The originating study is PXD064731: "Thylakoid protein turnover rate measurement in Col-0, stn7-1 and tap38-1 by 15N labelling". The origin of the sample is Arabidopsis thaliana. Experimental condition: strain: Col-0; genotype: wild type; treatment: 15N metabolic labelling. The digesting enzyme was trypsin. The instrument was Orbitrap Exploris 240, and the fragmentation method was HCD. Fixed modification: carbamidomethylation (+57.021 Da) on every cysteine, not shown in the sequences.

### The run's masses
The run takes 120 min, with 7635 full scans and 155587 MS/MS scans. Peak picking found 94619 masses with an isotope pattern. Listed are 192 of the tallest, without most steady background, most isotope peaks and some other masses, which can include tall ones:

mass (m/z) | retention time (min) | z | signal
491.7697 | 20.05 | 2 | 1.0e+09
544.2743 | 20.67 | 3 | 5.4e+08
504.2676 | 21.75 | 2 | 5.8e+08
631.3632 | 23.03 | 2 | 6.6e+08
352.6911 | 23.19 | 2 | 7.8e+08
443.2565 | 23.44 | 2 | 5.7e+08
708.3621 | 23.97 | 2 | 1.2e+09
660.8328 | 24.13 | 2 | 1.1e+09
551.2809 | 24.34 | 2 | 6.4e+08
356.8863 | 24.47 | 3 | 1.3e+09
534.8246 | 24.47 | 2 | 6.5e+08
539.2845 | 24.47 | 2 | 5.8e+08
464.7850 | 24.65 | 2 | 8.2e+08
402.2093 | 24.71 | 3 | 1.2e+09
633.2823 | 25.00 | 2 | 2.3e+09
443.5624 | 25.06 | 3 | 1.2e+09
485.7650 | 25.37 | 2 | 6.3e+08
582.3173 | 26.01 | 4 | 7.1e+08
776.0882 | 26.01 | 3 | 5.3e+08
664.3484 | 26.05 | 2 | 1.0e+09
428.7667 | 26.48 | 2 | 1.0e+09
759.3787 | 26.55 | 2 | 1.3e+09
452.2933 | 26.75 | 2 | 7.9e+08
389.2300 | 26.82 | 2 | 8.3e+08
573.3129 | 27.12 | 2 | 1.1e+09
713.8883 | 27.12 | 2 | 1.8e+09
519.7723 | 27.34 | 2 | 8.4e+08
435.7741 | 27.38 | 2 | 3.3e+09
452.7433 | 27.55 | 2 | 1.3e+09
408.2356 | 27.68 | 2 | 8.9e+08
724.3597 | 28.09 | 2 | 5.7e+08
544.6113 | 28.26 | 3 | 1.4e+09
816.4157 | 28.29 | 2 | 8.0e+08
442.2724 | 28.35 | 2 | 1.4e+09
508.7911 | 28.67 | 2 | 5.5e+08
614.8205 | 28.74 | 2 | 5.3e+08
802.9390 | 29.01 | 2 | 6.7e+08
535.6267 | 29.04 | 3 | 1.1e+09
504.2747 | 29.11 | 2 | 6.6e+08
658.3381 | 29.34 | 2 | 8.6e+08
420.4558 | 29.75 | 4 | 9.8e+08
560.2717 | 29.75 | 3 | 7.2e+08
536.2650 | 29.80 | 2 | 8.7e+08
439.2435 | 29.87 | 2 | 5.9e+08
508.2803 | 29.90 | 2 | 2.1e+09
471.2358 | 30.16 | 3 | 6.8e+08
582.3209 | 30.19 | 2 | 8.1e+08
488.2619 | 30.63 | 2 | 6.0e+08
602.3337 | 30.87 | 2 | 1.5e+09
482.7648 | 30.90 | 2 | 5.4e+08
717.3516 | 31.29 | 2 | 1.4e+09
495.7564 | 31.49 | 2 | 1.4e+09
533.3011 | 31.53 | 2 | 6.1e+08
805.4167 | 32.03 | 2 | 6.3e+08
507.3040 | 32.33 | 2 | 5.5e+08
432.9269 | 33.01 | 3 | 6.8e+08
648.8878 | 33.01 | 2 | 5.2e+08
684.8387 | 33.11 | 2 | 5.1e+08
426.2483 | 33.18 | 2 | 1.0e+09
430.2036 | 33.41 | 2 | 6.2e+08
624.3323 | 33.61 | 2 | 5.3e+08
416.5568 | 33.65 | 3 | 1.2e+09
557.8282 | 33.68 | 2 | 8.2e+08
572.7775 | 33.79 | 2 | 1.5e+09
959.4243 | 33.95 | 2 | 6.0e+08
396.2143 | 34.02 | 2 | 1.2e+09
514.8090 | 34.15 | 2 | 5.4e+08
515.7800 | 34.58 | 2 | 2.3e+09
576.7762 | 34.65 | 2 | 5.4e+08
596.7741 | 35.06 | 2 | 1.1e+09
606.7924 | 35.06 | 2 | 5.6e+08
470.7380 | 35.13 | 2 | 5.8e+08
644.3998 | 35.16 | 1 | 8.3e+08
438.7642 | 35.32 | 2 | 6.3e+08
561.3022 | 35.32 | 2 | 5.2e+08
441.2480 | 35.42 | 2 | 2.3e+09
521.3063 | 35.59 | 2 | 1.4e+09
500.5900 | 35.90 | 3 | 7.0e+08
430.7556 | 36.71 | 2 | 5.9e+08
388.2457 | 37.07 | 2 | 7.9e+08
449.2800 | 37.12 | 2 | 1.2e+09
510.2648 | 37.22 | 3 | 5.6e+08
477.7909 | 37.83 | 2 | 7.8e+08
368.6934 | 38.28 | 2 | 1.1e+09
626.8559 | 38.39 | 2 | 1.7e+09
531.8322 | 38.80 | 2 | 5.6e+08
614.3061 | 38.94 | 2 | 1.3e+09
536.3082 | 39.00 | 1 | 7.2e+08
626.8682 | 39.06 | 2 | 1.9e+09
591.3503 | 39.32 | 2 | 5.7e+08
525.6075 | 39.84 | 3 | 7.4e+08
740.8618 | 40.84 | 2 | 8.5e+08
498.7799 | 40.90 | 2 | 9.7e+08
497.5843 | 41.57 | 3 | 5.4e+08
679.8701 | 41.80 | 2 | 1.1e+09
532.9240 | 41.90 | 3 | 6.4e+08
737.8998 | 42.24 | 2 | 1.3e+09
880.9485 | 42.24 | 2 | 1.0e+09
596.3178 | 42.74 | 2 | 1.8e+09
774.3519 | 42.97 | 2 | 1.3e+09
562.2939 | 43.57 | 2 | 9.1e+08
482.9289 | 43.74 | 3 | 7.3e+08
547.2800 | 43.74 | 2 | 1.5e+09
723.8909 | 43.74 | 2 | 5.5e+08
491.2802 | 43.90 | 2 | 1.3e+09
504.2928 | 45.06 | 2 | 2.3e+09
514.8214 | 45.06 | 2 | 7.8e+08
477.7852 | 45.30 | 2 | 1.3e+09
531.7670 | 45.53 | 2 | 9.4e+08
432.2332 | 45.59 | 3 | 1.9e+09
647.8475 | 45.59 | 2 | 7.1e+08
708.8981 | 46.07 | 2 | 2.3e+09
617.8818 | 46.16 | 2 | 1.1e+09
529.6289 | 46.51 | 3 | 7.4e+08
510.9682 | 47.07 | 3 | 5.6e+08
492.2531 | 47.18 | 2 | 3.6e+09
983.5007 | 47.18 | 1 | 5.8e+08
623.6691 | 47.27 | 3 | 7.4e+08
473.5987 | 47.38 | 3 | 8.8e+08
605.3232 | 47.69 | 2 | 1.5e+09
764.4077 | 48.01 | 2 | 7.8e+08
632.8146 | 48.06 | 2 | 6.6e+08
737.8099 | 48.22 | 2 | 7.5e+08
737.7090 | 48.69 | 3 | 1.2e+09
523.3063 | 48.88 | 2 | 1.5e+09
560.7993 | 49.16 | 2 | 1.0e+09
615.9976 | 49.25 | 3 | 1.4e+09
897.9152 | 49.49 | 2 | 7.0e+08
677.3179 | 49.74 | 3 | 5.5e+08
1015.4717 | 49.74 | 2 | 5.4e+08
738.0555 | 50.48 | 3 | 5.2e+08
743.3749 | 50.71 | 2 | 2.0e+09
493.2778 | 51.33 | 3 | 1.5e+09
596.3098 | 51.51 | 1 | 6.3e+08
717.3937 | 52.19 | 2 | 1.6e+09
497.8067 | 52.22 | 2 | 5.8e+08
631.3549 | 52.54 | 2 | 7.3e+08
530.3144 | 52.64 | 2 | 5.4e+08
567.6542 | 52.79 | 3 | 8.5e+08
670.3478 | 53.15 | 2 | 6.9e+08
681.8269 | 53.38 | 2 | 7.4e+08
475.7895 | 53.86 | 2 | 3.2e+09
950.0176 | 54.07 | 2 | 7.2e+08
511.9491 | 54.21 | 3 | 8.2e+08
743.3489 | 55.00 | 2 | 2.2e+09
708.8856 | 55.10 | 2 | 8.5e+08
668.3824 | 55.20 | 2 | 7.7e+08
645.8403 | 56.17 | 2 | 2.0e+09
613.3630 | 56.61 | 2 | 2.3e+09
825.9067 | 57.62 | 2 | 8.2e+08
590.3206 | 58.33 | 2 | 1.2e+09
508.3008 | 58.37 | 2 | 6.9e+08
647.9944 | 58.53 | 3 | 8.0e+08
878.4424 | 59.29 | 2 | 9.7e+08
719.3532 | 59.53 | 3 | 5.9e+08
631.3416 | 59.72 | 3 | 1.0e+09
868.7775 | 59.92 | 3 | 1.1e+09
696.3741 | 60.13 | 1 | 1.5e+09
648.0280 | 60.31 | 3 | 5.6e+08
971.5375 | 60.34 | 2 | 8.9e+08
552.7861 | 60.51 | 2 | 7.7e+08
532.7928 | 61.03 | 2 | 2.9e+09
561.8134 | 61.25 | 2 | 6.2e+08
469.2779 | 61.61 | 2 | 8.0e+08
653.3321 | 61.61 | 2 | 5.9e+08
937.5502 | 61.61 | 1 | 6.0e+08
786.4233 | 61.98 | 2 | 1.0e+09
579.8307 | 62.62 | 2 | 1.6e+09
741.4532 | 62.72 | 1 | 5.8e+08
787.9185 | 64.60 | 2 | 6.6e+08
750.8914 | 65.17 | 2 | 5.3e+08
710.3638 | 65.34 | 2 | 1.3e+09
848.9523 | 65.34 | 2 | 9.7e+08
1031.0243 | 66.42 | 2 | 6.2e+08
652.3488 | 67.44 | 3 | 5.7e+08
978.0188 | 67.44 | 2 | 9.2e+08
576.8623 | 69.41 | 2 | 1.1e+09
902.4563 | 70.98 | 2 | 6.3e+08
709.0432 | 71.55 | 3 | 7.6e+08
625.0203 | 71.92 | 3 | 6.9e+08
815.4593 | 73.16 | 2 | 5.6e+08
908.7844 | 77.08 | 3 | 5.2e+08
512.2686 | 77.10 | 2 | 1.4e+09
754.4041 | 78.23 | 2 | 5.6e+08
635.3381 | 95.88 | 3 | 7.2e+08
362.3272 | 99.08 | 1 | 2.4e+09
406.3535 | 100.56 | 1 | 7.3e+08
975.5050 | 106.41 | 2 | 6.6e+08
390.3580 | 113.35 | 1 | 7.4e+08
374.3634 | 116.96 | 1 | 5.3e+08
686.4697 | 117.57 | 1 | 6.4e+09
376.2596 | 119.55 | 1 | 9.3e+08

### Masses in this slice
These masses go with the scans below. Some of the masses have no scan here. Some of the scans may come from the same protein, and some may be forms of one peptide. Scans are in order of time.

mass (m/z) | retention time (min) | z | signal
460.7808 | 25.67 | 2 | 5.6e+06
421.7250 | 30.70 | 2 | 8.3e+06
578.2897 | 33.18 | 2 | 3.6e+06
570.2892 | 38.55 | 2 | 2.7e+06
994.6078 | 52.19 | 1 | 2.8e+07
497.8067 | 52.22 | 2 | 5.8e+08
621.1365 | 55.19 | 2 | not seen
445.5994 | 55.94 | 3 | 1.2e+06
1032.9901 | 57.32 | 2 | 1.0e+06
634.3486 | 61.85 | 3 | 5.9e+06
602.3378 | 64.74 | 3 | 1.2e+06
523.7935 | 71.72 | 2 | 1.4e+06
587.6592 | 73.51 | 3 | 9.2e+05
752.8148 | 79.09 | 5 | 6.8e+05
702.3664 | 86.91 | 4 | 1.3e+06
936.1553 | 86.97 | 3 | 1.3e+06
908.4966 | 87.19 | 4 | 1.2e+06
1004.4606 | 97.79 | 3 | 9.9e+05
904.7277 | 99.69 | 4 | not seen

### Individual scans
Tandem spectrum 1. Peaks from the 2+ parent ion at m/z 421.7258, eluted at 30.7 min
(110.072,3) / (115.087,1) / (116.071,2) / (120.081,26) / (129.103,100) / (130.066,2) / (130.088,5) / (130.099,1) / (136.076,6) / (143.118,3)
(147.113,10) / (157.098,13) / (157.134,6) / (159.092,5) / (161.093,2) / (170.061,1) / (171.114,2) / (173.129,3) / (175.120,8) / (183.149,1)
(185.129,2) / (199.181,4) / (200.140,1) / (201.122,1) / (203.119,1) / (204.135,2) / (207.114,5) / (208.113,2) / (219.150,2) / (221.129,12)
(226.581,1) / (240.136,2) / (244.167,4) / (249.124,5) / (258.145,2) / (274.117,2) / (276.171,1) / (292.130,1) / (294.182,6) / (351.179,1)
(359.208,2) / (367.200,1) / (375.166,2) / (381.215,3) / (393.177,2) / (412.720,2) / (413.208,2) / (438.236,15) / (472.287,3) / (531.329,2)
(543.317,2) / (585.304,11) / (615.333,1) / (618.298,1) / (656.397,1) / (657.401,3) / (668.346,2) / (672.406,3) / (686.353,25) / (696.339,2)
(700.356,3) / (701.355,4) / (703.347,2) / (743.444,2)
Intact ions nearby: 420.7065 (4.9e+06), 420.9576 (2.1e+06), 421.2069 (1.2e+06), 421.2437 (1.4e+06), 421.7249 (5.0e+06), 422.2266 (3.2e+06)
Assignment: GVTFGSFK, 99%
From: Protein CHLOROPLAST J-LIKE DOMAIN 1, chloroplastic (CJD1, Q93WG3)
Ions assigned: [(120.081, "immonium F"), (129.103, "a2"), (130.088, "y1-NH3"), (147.113, "y1"), (157.098, "b2"), (173.129, "int VT-CO"), (201.122, "int VT"), (221.129, "int TF-CO"), (240.136, "b3-H2O"), (249.124, "int TF"), (258.145, "b3"), (274.117, "int FGS-H2O"), (276.171, "y2-H2O"), (292.130, "int FGS"), (294.182, "y2"), (381.215, "y3"), (393.177, "int TFGS"), (412.720, "precursor-H2O++"), (413.208, "precursor-NH3++"), (438.236, "y4"), (585.304, "y5"), (668.346, "y6-H2O"), (686.353, "y6"), (696.339, "b7")]

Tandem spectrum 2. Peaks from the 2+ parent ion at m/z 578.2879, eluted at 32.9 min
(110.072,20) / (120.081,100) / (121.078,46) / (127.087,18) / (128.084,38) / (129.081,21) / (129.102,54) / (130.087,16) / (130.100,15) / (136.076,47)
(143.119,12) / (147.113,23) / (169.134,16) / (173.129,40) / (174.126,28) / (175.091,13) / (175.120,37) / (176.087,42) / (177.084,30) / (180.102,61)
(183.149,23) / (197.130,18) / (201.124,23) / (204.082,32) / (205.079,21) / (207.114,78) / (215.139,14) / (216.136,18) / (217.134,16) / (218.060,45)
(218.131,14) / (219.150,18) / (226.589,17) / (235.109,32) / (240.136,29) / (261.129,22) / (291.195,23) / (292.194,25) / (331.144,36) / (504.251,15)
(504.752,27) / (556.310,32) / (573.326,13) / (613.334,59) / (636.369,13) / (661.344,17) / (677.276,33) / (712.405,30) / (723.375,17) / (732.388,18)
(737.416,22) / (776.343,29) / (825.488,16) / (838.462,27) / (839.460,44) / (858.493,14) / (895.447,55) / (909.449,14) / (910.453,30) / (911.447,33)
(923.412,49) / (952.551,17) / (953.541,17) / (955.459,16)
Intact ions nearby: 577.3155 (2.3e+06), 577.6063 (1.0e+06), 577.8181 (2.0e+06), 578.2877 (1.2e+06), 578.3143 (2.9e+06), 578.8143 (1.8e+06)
Assignment: LM[+15.9949]YAQLMNR, 90%
From: Protein CHLOROPLAST J-LIKE DOMAIN 1, chloroplastic (CJD1, Q93WG3)
Ions assigned: [(136.076, "immonium Y"), (175.120, "y1"), (197.130, "b2-CH4SO"), (261.129, "b2"), (661.344, "y5"), (732.388, "y6"), (895.447, "y7")]
Probably co-isolated: GCLLVGPPGTGK/2 at m/z 578.31, with y1 147.113, b2 218.060, b3 331.144, y6 556.310, y7 613.334, y8 712.405, y9 825.488

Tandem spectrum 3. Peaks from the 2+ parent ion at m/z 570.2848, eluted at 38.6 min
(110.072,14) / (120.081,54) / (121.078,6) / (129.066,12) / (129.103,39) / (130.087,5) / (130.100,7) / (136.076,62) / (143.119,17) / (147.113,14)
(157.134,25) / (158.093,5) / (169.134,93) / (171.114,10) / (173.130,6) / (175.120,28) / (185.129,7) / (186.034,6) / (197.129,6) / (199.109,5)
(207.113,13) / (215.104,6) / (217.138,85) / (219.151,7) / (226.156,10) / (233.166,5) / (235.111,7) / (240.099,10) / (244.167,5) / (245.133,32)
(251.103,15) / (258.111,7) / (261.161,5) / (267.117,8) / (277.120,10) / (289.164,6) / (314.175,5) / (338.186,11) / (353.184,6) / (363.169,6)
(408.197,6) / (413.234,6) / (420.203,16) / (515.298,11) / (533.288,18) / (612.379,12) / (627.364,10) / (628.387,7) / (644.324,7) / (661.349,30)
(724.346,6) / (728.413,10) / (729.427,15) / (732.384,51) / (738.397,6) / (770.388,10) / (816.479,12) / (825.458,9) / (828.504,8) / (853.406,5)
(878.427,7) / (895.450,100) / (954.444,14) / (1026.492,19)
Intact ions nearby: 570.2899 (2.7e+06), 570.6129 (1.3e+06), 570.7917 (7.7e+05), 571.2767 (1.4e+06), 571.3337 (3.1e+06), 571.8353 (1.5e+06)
Relative to scan 2, this peptide measures about 16.01 Da lighter. The peaks in common include that scan's y1, y5, y6 and y7.
Assignment: LMYAQLMNR, 90%
From: Protein CHLOROPLAST J-LIKE DOMAIN 1, chloroplastic (CJD1, Q93WG3)
Ions assigned: [(136.076, "immonium Y"), (158.093, "y1-NH3"), (175.120, "y1"), (207.113, "int YA-CO"), (217.138, "a2"), (235.111, "int YA"), (245.133, "b2"), (289.164, "y2"), (363.169, "int YAQ"), (408.197, "b3"), (420.203, "y3"), (533.288, "y4"), (644.324, "y5-NH3"), (661.349, "y5"), (732.384, "y6"), (878.427, "y7-NH3"), (895.450, "y7"), (1026.492, "y8")]

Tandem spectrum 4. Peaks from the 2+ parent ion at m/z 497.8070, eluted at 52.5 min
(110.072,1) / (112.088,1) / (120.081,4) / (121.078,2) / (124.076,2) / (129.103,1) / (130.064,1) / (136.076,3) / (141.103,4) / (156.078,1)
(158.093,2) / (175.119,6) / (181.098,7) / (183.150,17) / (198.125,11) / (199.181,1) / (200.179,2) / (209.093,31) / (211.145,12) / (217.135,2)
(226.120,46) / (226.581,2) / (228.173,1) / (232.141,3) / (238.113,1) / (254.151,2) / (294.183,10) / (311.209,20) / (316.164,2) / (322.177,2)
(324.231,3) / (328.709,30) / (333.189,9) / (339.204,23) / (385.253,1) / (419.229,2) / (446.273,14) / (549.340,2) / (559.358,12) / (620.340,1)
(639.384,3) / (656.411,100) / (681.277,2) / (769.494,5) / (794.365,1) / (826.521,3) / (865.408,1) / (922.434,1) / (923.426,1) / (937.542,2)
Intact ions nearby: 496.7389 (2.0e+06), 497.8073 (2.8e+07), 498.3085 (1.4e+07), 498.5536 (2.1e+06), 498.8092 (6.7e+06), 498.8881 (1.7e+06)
Assignment: QPLPVTALR, 95%
From: DExH-box ATP-dependent RNA helicase DExH12 (BRR2A, Q9SYP1)
Ions assigned: [(112.088, "immonium R-NH3"), (158.093, "y1-NH3"), (175.119, "y1"), (183.150, "int PL-CO"), (198.125, "a2"), (209.093, "b2-NH3"), (211.145, "int PL"), (226.120, "b2"), (311.209, "a3"), (322.177, "b3-NH3"), (328.709, "y6++"), (339.204, "b3"), (385.253, "y7++"), (419.229, "b4-NH3"), (559.358, "y5"), (639.384, "y6-NH3"), (656.411, "y6"), (769.494, "y7")]

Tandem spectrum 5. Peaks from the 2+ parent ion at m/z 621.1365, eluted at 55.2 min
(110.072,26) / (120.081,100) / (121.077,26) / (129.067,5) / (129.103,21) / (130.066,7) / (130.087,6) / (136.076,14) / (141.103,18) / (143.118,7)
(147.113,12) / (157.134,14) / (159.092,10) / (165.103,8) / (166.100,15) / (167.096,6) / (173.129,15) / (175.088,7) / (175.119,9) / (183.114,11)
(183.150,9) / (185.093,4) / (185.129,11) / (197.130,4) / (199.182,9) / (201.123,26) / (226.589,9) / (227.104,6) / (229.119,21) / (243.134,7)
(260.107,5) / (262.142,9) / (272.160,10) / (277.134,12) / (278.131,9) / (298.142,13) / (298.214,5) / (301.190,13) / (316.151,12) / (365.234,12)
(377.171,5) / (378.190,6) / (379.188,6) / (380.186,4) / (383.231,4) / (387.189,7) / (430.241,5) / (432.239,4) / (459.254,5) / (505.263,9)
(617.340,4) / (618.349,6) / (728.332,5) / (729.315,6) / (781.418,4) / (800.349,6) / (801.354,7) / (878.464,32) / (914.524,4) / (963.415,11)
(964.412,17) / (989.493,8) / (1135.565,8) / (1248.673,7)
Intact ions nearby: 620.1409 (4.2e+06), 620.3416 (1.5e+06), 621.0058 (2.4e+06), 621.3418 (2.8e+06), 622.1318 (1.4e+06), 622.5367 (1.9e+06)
Assignment: none found
Some peaks fit a peptide that may have been co-isolated: LDSLALLEQPYIKDDK/3 at m/z 621.01, with y1 147.113, b2 229.119, b3 316.151, y4 505.263, y5 618.349, y7 878.464, y9 1135.565

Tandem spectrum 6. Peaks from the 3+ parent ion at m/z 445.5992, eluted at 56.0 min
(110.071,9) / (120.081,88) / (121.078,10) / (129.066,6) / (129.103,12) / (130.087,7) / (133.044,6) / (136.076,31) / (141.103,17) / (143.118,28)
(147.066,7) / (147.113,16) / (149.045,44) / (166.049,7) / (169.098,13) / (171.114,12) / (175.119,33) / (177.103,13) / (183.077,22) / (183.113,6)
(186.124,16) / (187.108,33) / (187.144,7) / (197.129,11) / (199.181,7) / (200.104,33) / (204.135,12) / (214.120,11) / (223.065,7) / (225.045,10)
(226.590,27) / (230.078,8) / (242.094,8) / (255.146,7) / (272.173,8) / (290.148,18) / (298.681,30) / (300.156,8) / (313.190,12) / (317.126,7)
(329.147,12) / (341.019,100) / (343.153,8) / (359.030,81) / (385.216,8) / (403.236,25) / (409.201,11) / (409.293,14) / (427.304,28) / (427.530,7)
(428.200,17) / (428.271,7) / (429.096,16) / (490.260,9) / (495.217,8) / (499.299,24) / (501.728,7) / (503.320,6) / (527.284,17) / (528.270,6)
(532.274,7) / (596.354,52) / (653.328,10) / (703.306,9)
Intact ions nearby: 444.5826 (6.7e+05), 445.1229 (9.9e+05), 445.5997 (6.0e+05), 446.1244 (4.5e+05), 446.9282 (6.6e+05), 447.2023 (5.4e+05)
Assignment: DVNVVVIPAGVPR, 99%
From: Malate dehydrogenase, chloroplastic (At3g47520, Q9SN86)
Ions assigned: [(175.119, "y1"), (186.124, "y3++"), (187.108, "a2"), (255.146, "y2-NH3"), (272.173, "y2"), (298.681, "y6++"), (313.190, "int VNV"), (329.147, "b3"), (499.299, "y5"), (527.284, "b5"), (596.354, "y6")]

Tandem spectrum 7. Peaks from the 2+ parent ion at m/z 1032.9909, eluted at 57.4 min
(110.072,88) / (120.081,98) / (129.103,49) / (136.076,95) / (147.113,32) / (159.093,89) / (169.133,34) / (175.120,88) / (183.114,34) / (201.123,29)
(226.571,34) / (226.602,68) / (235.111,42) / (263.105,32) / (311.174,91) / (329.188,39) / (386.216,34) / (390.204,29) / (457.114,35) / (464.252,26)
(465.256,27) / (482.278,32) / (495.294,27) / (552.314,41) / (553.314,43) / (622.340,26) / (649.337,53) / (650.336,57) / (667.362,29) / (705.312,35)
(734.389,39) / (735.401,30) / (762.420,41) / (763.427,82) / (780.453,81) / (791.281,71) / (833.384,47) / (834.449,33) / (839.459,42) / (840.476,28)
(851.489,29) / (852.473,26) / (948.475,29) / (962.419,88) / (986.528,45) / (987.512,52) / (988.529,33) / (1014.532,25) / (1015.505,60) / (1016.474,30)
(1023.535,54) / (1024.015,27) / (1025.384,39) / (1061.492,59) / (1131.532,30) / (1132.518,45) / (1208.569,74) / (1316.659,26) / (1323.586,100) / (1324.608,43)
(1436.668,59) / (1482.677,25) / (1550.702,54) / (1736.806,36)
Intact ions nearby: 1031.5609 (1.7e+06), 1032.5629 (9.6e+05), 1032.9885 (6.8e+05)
Assignment: VTQWNLDFVEQSEQADR, 99%
From: Phospho-2-dehydro-3-deoxyheptonate aldolase 1, chloroplastic (DHS1, P29976)
Ions assigned: [(120.081, "immonium F"), (159.093, "immonium W"), (175.120, "y1"), (183.114, "b2-H2O"), (201.123, "b2"), (311.174, "b3-H2O"), (329.188, "b3"), (705.312, "y6"), (833.384, "y7"), (962.419, "y8"), (1061.492, "y9"), (1208.569, "y10"), (1323.586, "y11"), (1436.668, "y12"), (1550.702, "y13"), (1736.806, "y14")]

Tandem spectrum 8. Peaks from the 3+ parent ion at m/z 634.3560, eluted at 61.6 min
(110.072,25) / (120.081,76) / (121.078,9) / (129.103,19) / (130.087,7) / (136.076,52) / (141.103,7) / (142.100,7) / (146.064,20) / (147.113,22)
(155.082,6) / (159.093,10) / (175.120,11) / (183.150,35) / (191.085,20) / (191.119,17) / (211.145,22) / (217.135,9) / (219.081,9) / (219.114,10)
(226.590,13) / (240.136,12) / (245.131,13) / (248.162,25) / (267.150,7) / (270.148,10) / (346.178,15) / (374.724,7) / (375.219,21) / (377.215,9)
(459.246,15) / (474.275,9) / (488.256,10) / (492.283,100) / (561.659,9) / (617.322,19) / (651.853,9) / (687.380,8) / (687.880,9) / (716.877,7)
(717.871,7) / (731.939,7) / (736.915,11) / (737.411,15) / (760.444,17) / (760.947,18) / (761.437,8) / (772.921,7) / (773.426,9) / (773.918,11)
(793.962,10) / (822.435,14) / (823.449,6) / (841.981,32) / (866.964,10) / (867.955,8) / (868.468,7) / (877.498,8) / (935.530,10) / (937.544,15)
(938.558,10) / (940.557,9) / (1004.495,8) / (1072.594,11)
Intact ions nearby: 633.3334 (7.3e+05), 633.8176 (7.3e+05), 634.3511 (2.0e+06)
Assignment: MSPLVSTLHLYDIANVK, 90%
From: Malate dehydrogenase, chloroplastic (At3g47520, Q9SN86)
Ions assigned: [(110.072, "immonium H"), (129.103, "y1-H2O"), (130.087, "y1-NH3"), (136.076, "immonium Y"), (147.113, "y1"), (191.085, "a2"), (219.081, "b2"), (561.659, "y15+++"), (687.380, "y12++"), (687.880, "y12++ iso1"), (736.915, "y13++"), (737.411, "y13++ iso1"), (822.435, "y7"), (841.981, "y15++"), (935.530, "y8"), (1072.594, "y9")]

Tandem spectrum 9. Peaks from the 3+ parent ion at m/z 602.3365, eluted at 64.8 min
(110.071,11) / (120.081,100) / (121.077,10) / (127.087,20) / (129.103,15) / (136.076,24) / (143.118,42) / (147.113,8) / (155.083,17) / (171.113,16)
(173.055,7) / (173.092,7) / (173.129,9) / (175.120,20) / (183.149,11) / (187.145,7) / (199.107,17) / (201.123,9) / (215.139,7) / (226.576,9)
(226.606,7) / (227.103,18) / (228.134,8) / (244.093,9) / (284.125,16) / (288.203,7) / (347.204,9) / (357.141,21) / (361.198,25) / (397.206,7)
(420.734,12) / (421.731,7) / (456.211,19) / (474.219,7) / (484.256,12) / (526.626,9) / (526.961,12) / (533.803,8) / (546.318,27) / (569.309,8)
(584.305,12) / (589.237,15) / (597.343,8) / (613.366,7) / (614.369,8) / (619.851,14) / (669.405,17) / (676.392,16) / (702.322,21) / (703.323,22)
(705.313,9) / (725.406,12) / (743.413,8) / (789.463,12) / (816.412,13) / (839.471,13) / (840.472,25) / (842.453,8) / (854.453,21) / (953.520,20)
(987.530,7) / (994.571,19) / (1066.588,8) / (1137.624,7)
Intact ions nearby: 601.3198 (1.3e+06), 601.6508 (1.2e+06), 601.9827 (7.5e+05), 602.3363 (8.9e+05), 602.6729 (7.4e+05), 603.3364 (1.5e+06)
Assignment: GLGPELTAIVEQLHATR, 99%
From: DExH-box ATP-dependent RNA helicase DExH12 (BRR2A, Q9SYP1)
Ions assigned: [(110.071, "immonium H"), (143.118, "a2"), (171.113, "b2"), (175.120, "y1"), (228.134, "b3"), (284.125, "int GPE"), (347.204, "y3"), (397.206, "int LGPE"), (484.256, "y4"), (526.626, "y14+++"), (526.961, "y14+++ iso1"), (533.803, "y9++"), (597.343, "y5"), (619.851, "y11++"), (676.392, "y12++"), (725.406, "y6"), (854.453, "y7"), (953.520, "y8"), (1066.588, "y9"), (1137.624, "y10")]

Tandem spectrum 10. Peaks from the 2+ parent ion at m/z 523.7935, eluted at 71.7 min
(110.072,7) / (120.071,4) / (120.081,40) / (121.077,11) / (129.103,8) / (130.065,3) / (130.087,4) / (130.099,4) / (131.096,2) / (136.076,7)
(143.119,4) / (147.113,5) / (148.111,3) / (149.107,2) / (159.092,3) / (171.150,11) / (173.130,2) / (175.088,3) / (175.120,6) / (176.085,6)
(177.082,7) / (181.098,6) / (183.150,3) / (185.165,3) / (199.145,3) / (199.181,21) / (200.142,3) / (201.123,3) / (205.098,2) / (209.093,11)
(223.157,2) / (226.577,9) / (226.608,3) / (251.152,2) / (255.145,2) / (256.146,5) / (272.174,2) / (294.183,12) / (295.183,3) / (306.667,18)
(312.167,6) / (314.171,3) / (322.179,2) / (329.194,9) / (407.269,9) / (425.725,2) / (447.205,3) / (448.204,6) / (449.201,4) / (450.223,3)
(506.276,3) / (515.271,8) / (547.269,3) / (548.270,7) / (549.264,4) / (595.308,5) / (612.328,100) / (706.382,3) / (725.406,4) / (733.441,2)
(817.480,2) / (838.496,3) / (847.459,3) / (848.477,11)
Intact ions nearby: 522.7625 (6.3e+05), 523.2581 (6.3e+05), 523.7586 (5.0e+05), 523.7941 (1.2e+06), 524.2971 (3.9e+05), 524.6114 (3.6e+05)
Assignment: [-17.0265]-QPIIPWGPR, 99%
From: Protein CHLOROPLAST J-LIKE DOMAIN 1, chloroplastic (CJD1, Q93WG3)
Ions assigned: [(159.092, "immonium W"), (175.120, "y1"), (181.098, "a2"), (209.093, "b2"), (255.145, "y2-NH3"), (272.174, "y2"), (294.183, "a3"), (306.667, "y5++"), (312.167, "y3-NH3"), (322.179, "b3"), (329.194, "y3"), (515.271, "y4"), (612.328, "y5"), (725.406, "y6"), (838.496, "y7")]

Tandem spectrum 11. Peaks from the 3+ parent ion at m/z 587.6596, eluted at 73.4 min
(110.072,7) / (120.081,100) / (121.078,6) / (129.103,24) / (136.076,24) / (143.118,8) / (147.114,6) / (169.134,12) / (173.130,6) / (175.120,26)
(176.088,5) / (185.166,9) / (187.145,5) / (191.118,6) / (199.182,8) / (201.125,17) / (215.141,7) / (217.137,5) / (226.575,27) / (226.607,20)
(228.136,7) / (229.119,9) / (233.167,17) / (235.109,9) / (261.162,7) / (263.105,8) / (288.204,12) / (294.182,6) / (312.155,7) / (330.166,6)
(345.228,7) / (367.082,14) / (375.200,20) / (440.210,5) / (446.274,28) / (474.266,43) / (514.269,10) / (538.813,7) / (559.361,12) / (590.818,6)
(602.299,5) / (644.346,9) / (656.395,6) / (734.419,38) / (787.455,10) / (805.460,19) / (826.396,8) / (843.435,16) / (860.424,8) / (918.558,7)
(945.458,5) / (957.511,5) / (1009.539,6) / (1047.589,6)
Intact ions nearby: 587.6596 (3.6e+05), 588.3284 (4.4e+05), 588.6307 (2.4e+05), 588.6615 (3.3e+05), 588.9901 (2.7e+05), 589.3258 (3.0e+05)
Assignment: LNASQSLELAFIVAER, 99%
From: Phospho-2-dehydro-3-deoxyheptonate aldolase 1, chloroplastic (DHS1, P29976)
Ions assigned: [(120.081, "immonium F"), (173.130, "int SL-CO"), (175.120, "y1"), (201.125, "int SL"), (228.136, "b2"), (233.167, "int FI-CO"), (261.162, "int FI"), (294.182, "y5++"), (312.155, "int SLE-H2O"), (330.166, "int SLE"), (375.200, "y3"), (474.266, "y4"), (514.269, "b5"), (734.419, "y6"), (787.455, "y7-H2O"), (805.460, "y7"), (826.396, "b8-NH3"), (843.435, "b8"), (918.558, "y8"), (1009.539, "b10-H2O"), (1047.589, "y9")]

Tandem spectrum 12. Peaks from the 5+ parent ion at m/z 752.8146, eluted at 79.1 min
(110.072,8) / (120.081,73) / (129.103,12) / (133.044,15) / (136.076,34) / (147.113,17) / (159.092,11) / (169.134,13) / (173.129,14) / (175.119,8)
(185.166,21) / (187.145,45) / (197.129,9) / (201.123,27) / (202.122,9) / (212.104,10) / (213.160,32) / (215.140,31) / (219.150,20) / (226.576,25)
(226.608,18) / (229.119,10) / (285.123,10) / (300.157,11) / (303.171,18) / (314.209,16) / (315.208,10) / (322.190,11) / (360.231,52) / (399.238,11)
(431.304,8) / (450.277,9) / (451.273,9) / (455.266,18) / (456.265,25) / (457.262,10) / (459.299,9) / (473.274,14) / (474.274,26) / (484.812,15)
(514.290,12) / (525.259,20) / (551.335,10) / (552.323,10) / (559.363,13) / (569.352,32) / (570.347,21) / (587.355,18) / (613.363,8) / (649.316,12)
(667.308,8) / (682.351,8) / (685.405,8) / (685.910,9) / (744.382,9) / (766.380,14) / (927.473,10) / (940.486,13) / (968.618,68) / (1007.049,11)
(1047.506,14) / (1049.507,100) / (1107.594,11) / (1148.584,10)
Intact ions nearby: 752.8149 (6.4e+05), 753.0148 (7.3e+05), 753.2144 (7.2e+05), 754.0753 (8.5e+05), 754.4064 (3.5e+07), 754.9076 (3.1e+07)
Assignment: TLVEAVAENCPNAFIHIISNPVNSTVPIAAEVLKK isolated at M+1, 75% or TLVEAVAENCPNAFIHIISN[+0.9840]PVNSTVPIAAEVLKK, 5% or anything else, 20%
The extra dalton could be deamidation or an isotope peak.
From: Malate dehydrogenase, chloroplastic (At3g47520, Q9SN86), if the peptide is right
Ions assigned for the leading candidate: [(110.072, "immonium H"), (120.081, "immonium F"), (129.103, "y1-H2O"), (133.044, "immonium C(cam)"), (147.113, "y1"), (187.145, "a2"), (197.129, "b2-H2O"), (215.140, "b2"), (300.157, "int VEA"), (314.209, "b3"), (484.812, "y9++"), (514.290, "b5"), (613.363, "b6"), (685.405, "y13++"), (685.910, "y13++ iso1"), (927.473, "b9"), (940.486, "b17++"), (968.618, "y9")]

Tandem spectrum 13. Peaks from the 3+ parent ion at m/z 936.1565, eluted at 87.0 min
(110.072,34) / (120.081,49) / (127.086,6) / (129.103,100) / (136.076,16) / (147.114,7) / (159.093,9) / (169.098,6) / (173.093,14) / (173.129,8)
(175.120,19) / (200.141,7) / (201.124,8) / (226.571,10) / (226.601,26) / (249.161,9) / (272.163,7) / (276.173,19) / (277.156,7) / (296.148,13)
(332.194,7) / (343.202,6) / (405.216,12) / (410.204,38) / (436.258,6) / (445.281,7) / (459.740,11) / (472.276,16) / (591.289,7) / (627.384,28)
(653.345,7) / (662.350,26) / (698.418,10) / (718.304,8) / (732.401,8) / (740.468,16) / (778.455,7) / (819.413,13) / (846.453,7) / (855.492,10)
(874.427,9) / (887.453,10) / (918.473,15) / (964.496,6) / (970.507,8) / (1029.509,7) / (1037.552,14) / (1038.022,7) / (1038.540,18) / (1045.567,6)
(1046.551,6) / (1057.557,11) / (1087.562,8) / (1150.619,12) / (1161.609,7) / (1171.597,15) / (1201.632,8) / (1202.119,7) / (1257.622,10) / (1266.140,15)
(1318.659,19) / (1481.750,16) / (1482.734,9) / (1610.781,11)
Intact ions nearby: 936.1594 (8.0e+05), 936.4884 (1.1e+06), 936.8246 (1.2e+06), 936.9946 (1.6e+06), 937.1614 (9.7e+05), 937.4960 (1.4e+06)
Assignment: FKEDIVTIIHEYFNSDDIPELIR, 99%
From: MA3 DOMAIN-CONTAINING TRANSLATION REGULATORY FACTOR 3 (MRF3, Q8W4Q4)
Ions assigned: [(110.072, "immonium H"), (120.081, "immonium F"), (136.076, "immonium Y"), (173.129, "int VT-CO"), (175.120, "y1"), (201.124, "int VT"), (276.173, "b2"), (405.216, "b3"), (627.384, "y5"), (732.401, "b6"), (740.468, "y6"), (855.492, "y7"), (874.427, "y14++"), (970.507, "y8"), (1029.509, "y17-NH3++"), (1038.022, "y17++"), (1057.557, "y9"), (1087.562, "y18++"), (1171.597, "y10"), (1201.632, "y20++"), (1257.622, "y21-NH3++"), (1266.140, "y21++"), (1318.659, "y11"), (1481.750, "y12"), (1610.781, "y13")]

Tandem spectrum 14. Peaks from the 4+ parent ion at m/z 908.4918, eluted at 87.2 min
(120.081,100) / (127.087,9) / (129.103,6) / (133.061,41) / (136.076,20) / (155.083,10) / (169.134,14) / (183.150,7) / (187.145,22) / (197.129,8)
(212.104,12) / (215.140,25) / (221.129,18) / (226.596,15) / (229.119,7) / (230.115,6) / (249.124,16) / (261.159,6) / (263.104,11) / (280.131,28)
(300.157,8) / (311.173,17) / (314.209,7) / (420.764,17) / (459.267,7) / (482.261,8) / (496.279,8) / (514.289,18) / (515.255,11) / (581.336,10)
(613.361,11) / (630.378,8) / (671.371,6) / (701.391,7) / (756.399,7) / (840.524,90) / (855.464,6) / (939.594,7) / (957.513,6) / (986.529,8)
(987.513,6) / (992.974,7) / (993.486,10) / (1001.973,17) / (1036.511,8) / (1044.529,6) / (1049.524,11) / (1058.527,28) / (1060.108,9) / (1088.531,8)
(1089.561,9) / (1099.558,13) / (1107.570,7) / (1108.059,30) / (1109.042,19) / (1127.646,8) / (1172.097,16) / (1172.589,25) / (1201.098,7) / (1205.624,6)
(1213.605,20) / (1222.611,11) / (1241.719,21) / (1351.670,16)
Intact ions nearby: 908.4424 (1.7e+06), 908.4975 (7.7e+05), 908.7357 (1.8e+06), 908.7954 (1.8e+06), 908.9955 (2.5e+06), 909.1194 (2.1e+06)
Assignment: TLVEAVAENCPNAFIHIISNPVNSTVPIAAEVLK, 90%
From: Malate dehydrogenase, chloroplastic (At3g47520, Q9SN86)
Ions assigned: [(120.081, "immonium F"), (129.103, "y1-H2O"), (187.145, "a2"), (197.129, "b2-H2O"), (215.140, "b2"), (300.157, "int VEA"), (311.173, "int NPV"), (314.209, "b3"), (420.764, "y8++"), (482.261, "int PIAAE"), (496.279, "b5-H2O"), (514.289, "b5"), (581.336, "int PIAAEV"), (613.361, "b6"), (630.378, "y6"), (840.524, "y8"), (939.594, "y9"), (1241.719, "y12")]

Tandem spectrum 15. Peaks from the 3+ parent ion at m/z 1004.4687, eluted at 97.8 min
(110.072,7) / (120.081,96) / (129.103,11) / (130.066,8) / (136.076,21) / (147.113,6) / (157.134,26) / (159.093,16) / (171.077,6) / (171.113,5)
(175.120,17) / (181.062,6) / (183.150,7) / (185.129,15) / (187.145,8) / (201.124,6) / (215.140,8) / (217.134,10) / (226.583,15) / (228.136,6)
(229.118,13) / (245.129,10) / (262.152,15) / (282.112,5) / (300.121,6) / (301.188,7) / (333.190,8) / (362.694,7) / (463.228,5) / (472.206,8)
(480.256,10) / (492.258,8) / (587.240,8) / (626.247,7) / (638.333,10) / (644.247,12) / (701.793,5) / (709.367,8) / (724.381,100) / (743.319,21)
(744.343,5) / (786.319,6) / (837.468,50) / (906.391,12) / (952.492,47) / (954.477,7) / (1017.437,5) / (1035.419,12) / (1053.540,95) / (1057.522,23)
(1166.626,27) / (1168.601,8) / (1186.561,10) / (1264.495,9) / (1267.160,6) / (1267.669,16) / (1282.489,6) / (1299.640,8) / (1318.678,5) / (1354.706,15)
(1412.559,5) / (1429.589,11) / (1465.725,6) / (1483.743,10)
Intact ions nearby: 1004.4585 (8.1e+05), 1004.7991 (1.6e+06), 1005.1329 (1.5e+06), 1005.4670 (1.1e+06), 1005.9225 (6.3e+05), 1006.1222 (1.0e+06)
Assignment: ALDGDGDVYECSFVESTLTDLPFFASR, 99%
From: Malate dehydrogenase, chloroplastic (At3g47520, Q9SN86)
Ions assigned: [(120.081, "immonium F"), (136.076, "immonium Y"), (157.134, "a2"), (175.120, "y1"), (185.129, "b2"), (187.145, "int TL-CO"), (201.124, "int LD-CO"), (215.140, "int TL"), (217.134, "int PF-CO"), (229.118, "int LD"), (245.129, "int PF"), (262.152, "y2"), (333.190, "y3"), (362.694, "y6++"), (463.228, "y4-NH3"), (472.206, "b5"), (480.256, "y4"), (626.247, "b7-H2O"), (644.247, "b7"), (724.381, "y6"), (743.319, "b8"), (837.468, "y7"), (906.391, "b9"), (952.492, "y8"), (1035.419, "b10"), (1053.540, "y9"), (1166.626, "y10"), (1264.495, "b12-H2O"), (1267.669, "y11"), (1282.489, "b12"), (1354.706, "y12"), (1465.725, "y13-H2O"), (1483.743, "y13")]

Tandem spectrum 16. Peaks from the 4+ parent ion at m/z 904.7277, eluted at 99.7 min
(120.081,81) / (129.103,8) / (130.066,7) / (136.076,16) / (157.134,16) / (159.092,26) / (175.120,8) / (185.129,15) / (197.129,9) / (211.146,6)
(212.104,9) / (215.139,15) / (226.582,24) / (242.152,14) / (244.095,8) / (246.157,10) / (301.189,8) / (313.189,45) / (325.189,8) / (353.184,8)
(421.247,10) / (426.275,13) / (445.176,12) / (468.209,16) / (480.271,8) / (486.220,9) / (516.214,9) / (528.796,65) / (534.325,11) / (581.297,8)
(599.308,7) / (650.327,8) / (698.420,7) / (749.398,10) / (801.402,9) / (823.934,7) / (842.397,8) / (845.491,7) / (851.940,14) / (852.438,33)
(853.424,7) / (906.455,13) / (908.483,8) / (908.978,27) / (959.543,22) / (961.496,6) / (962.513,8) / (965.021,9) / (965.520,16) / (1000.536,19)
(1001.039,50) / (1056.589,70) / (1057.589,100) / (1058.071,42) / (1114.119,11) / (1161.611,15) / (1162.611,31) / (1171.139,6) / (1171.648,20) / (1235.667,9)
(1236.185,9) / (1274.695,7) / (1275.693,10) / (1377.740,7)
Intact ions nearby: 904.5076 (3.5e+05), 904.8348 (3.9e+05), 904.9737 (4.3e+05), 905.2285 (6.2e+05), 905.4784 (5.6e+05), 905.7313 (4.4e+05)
Assignment: ALQLPDYPNAN[+0.9840]ELESVLKTIEAFPPIVFAGEAR isolated at M+2, 35% or ALQLPDYPN[+0.9840]ANELESVLKTIEAFPPIVFAGEAR isolated at M+2, 35% or ALQLPDYPNANELESVLKTIEAFPPIVFAGEAR isolated at M+3, 20%
The extra dalton could be deamidation or an isotope peak.
From: Phospho-2-dehydro-3-deoxyheptonate aldolase 1, chloroplastic (DHS1, P29976)
Ions assigned for the leading candidate: [(120.081, "immonium F"), (136.076, "immonium Y"), (157.134, "a2"), (175.120, "y1"), (185.129, "b2"), (246.157, "y2"), (313.189, "b3"), (426.275, "b4"), (480.271, "y9++"), (528.796, "y10++"), (650.327, "y6"), (749.398, "y7"), (959.543, "y9"), (1056.589, "y10"), (1057.589, "y10 iso1"), (1161.611, "b21-H2O++"), (1274.695, "y12"), (1275.693, "y12 iso1")]

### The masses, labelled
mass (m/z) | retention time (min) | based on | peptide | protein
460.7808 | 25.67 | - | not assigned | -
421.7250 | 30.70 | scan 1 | GVTFGSFK | CJD1
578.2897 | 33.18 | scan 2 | LM[+15.9949]YAQLMNR | CJD1
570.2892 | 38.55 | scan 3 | LMYAQLMNR | CJD1
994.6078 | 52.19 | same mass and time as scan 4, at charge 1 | QPLPVTALR | BRR2A
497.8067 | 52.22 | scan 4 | QPLPVTALR | BRR2A
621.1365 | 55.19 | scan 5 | not assigned | -
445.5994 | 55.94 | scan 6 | DVNVVVIPAGVPR | At3g47520
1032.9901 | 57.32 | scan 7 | VTQWNLDFVEQSEQADR | DHS1
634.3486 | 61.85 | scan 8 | MSPLVSTLHLYDIANVK | At3g47520
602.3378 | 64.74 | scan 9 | GLGPELTAIVEQLHATR | BRR2A
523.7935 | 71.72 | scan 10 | [-17.0265]-QPIIPWGPR | CJD1
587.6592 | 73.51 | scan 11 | LNASQSLELAFIVAER | DHS1
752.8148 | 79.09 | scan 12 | TLVEAVAENCPNAFIHIISNPVNSTVPIAAEVLKK isolated at M+1 (uncertain) | At3g47520, if the peptide is right
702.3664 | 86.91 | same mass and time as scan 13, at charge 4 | FKEDIVTIIHEYFNSDDIPELIR | MRF3
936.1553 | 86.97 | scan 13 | FKEDIVTIIHEYFNSDDIPELIR | MRF3
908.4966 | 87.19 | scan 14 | TLVEAVAENCPNAFIHIISNPVNSTVPIAAEVLK | At3g47520
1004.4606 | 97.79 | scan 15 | ALDGDGDVYECSFVESTLTDLPFFASR | At3g47520
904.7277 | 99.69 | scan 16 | ALQLPDYPNAN[+0.9840]ELESVLKTIEAFPPIVFAGEAR isolated at M+2 (uncertain) | DHS1

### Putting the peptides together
- Scans 1, 2, 3 and 10: 3 peptides of Protein CHLOROPLAST J-LIKE DOMAIN 1, chloroplastic (CJD1, Q93WG3). These scans cover residues 120-128, 131-138 and 149-157 of its 294 residues.
- Scans 4 and 9: 2 peptides of DExH-box ATP-dependent RNA helicase DExH12 (BRR2A, Q9SYP1). These scans cover residues 365-381 and 1329-1337 of its 2171 residues.
- Scans 6, 8, 14 and 15: 4 peptides of Malate dehydrogenase, chloroplastic (At3g47520, Q9SN86). These scans cover residues 104-120, 150-162, 181-214 and 323-349 of its 403 residues. Scan 12 may belong here too.
- Scans 7, 11 and 16: 3 peptides of Phospho-2-dehydro-3-deoxyheptonate aldolase 1, chloroplastic (DHS1, P29976). These scans cover residues 85-117, 252-268 and 498-513 of its 525 residues.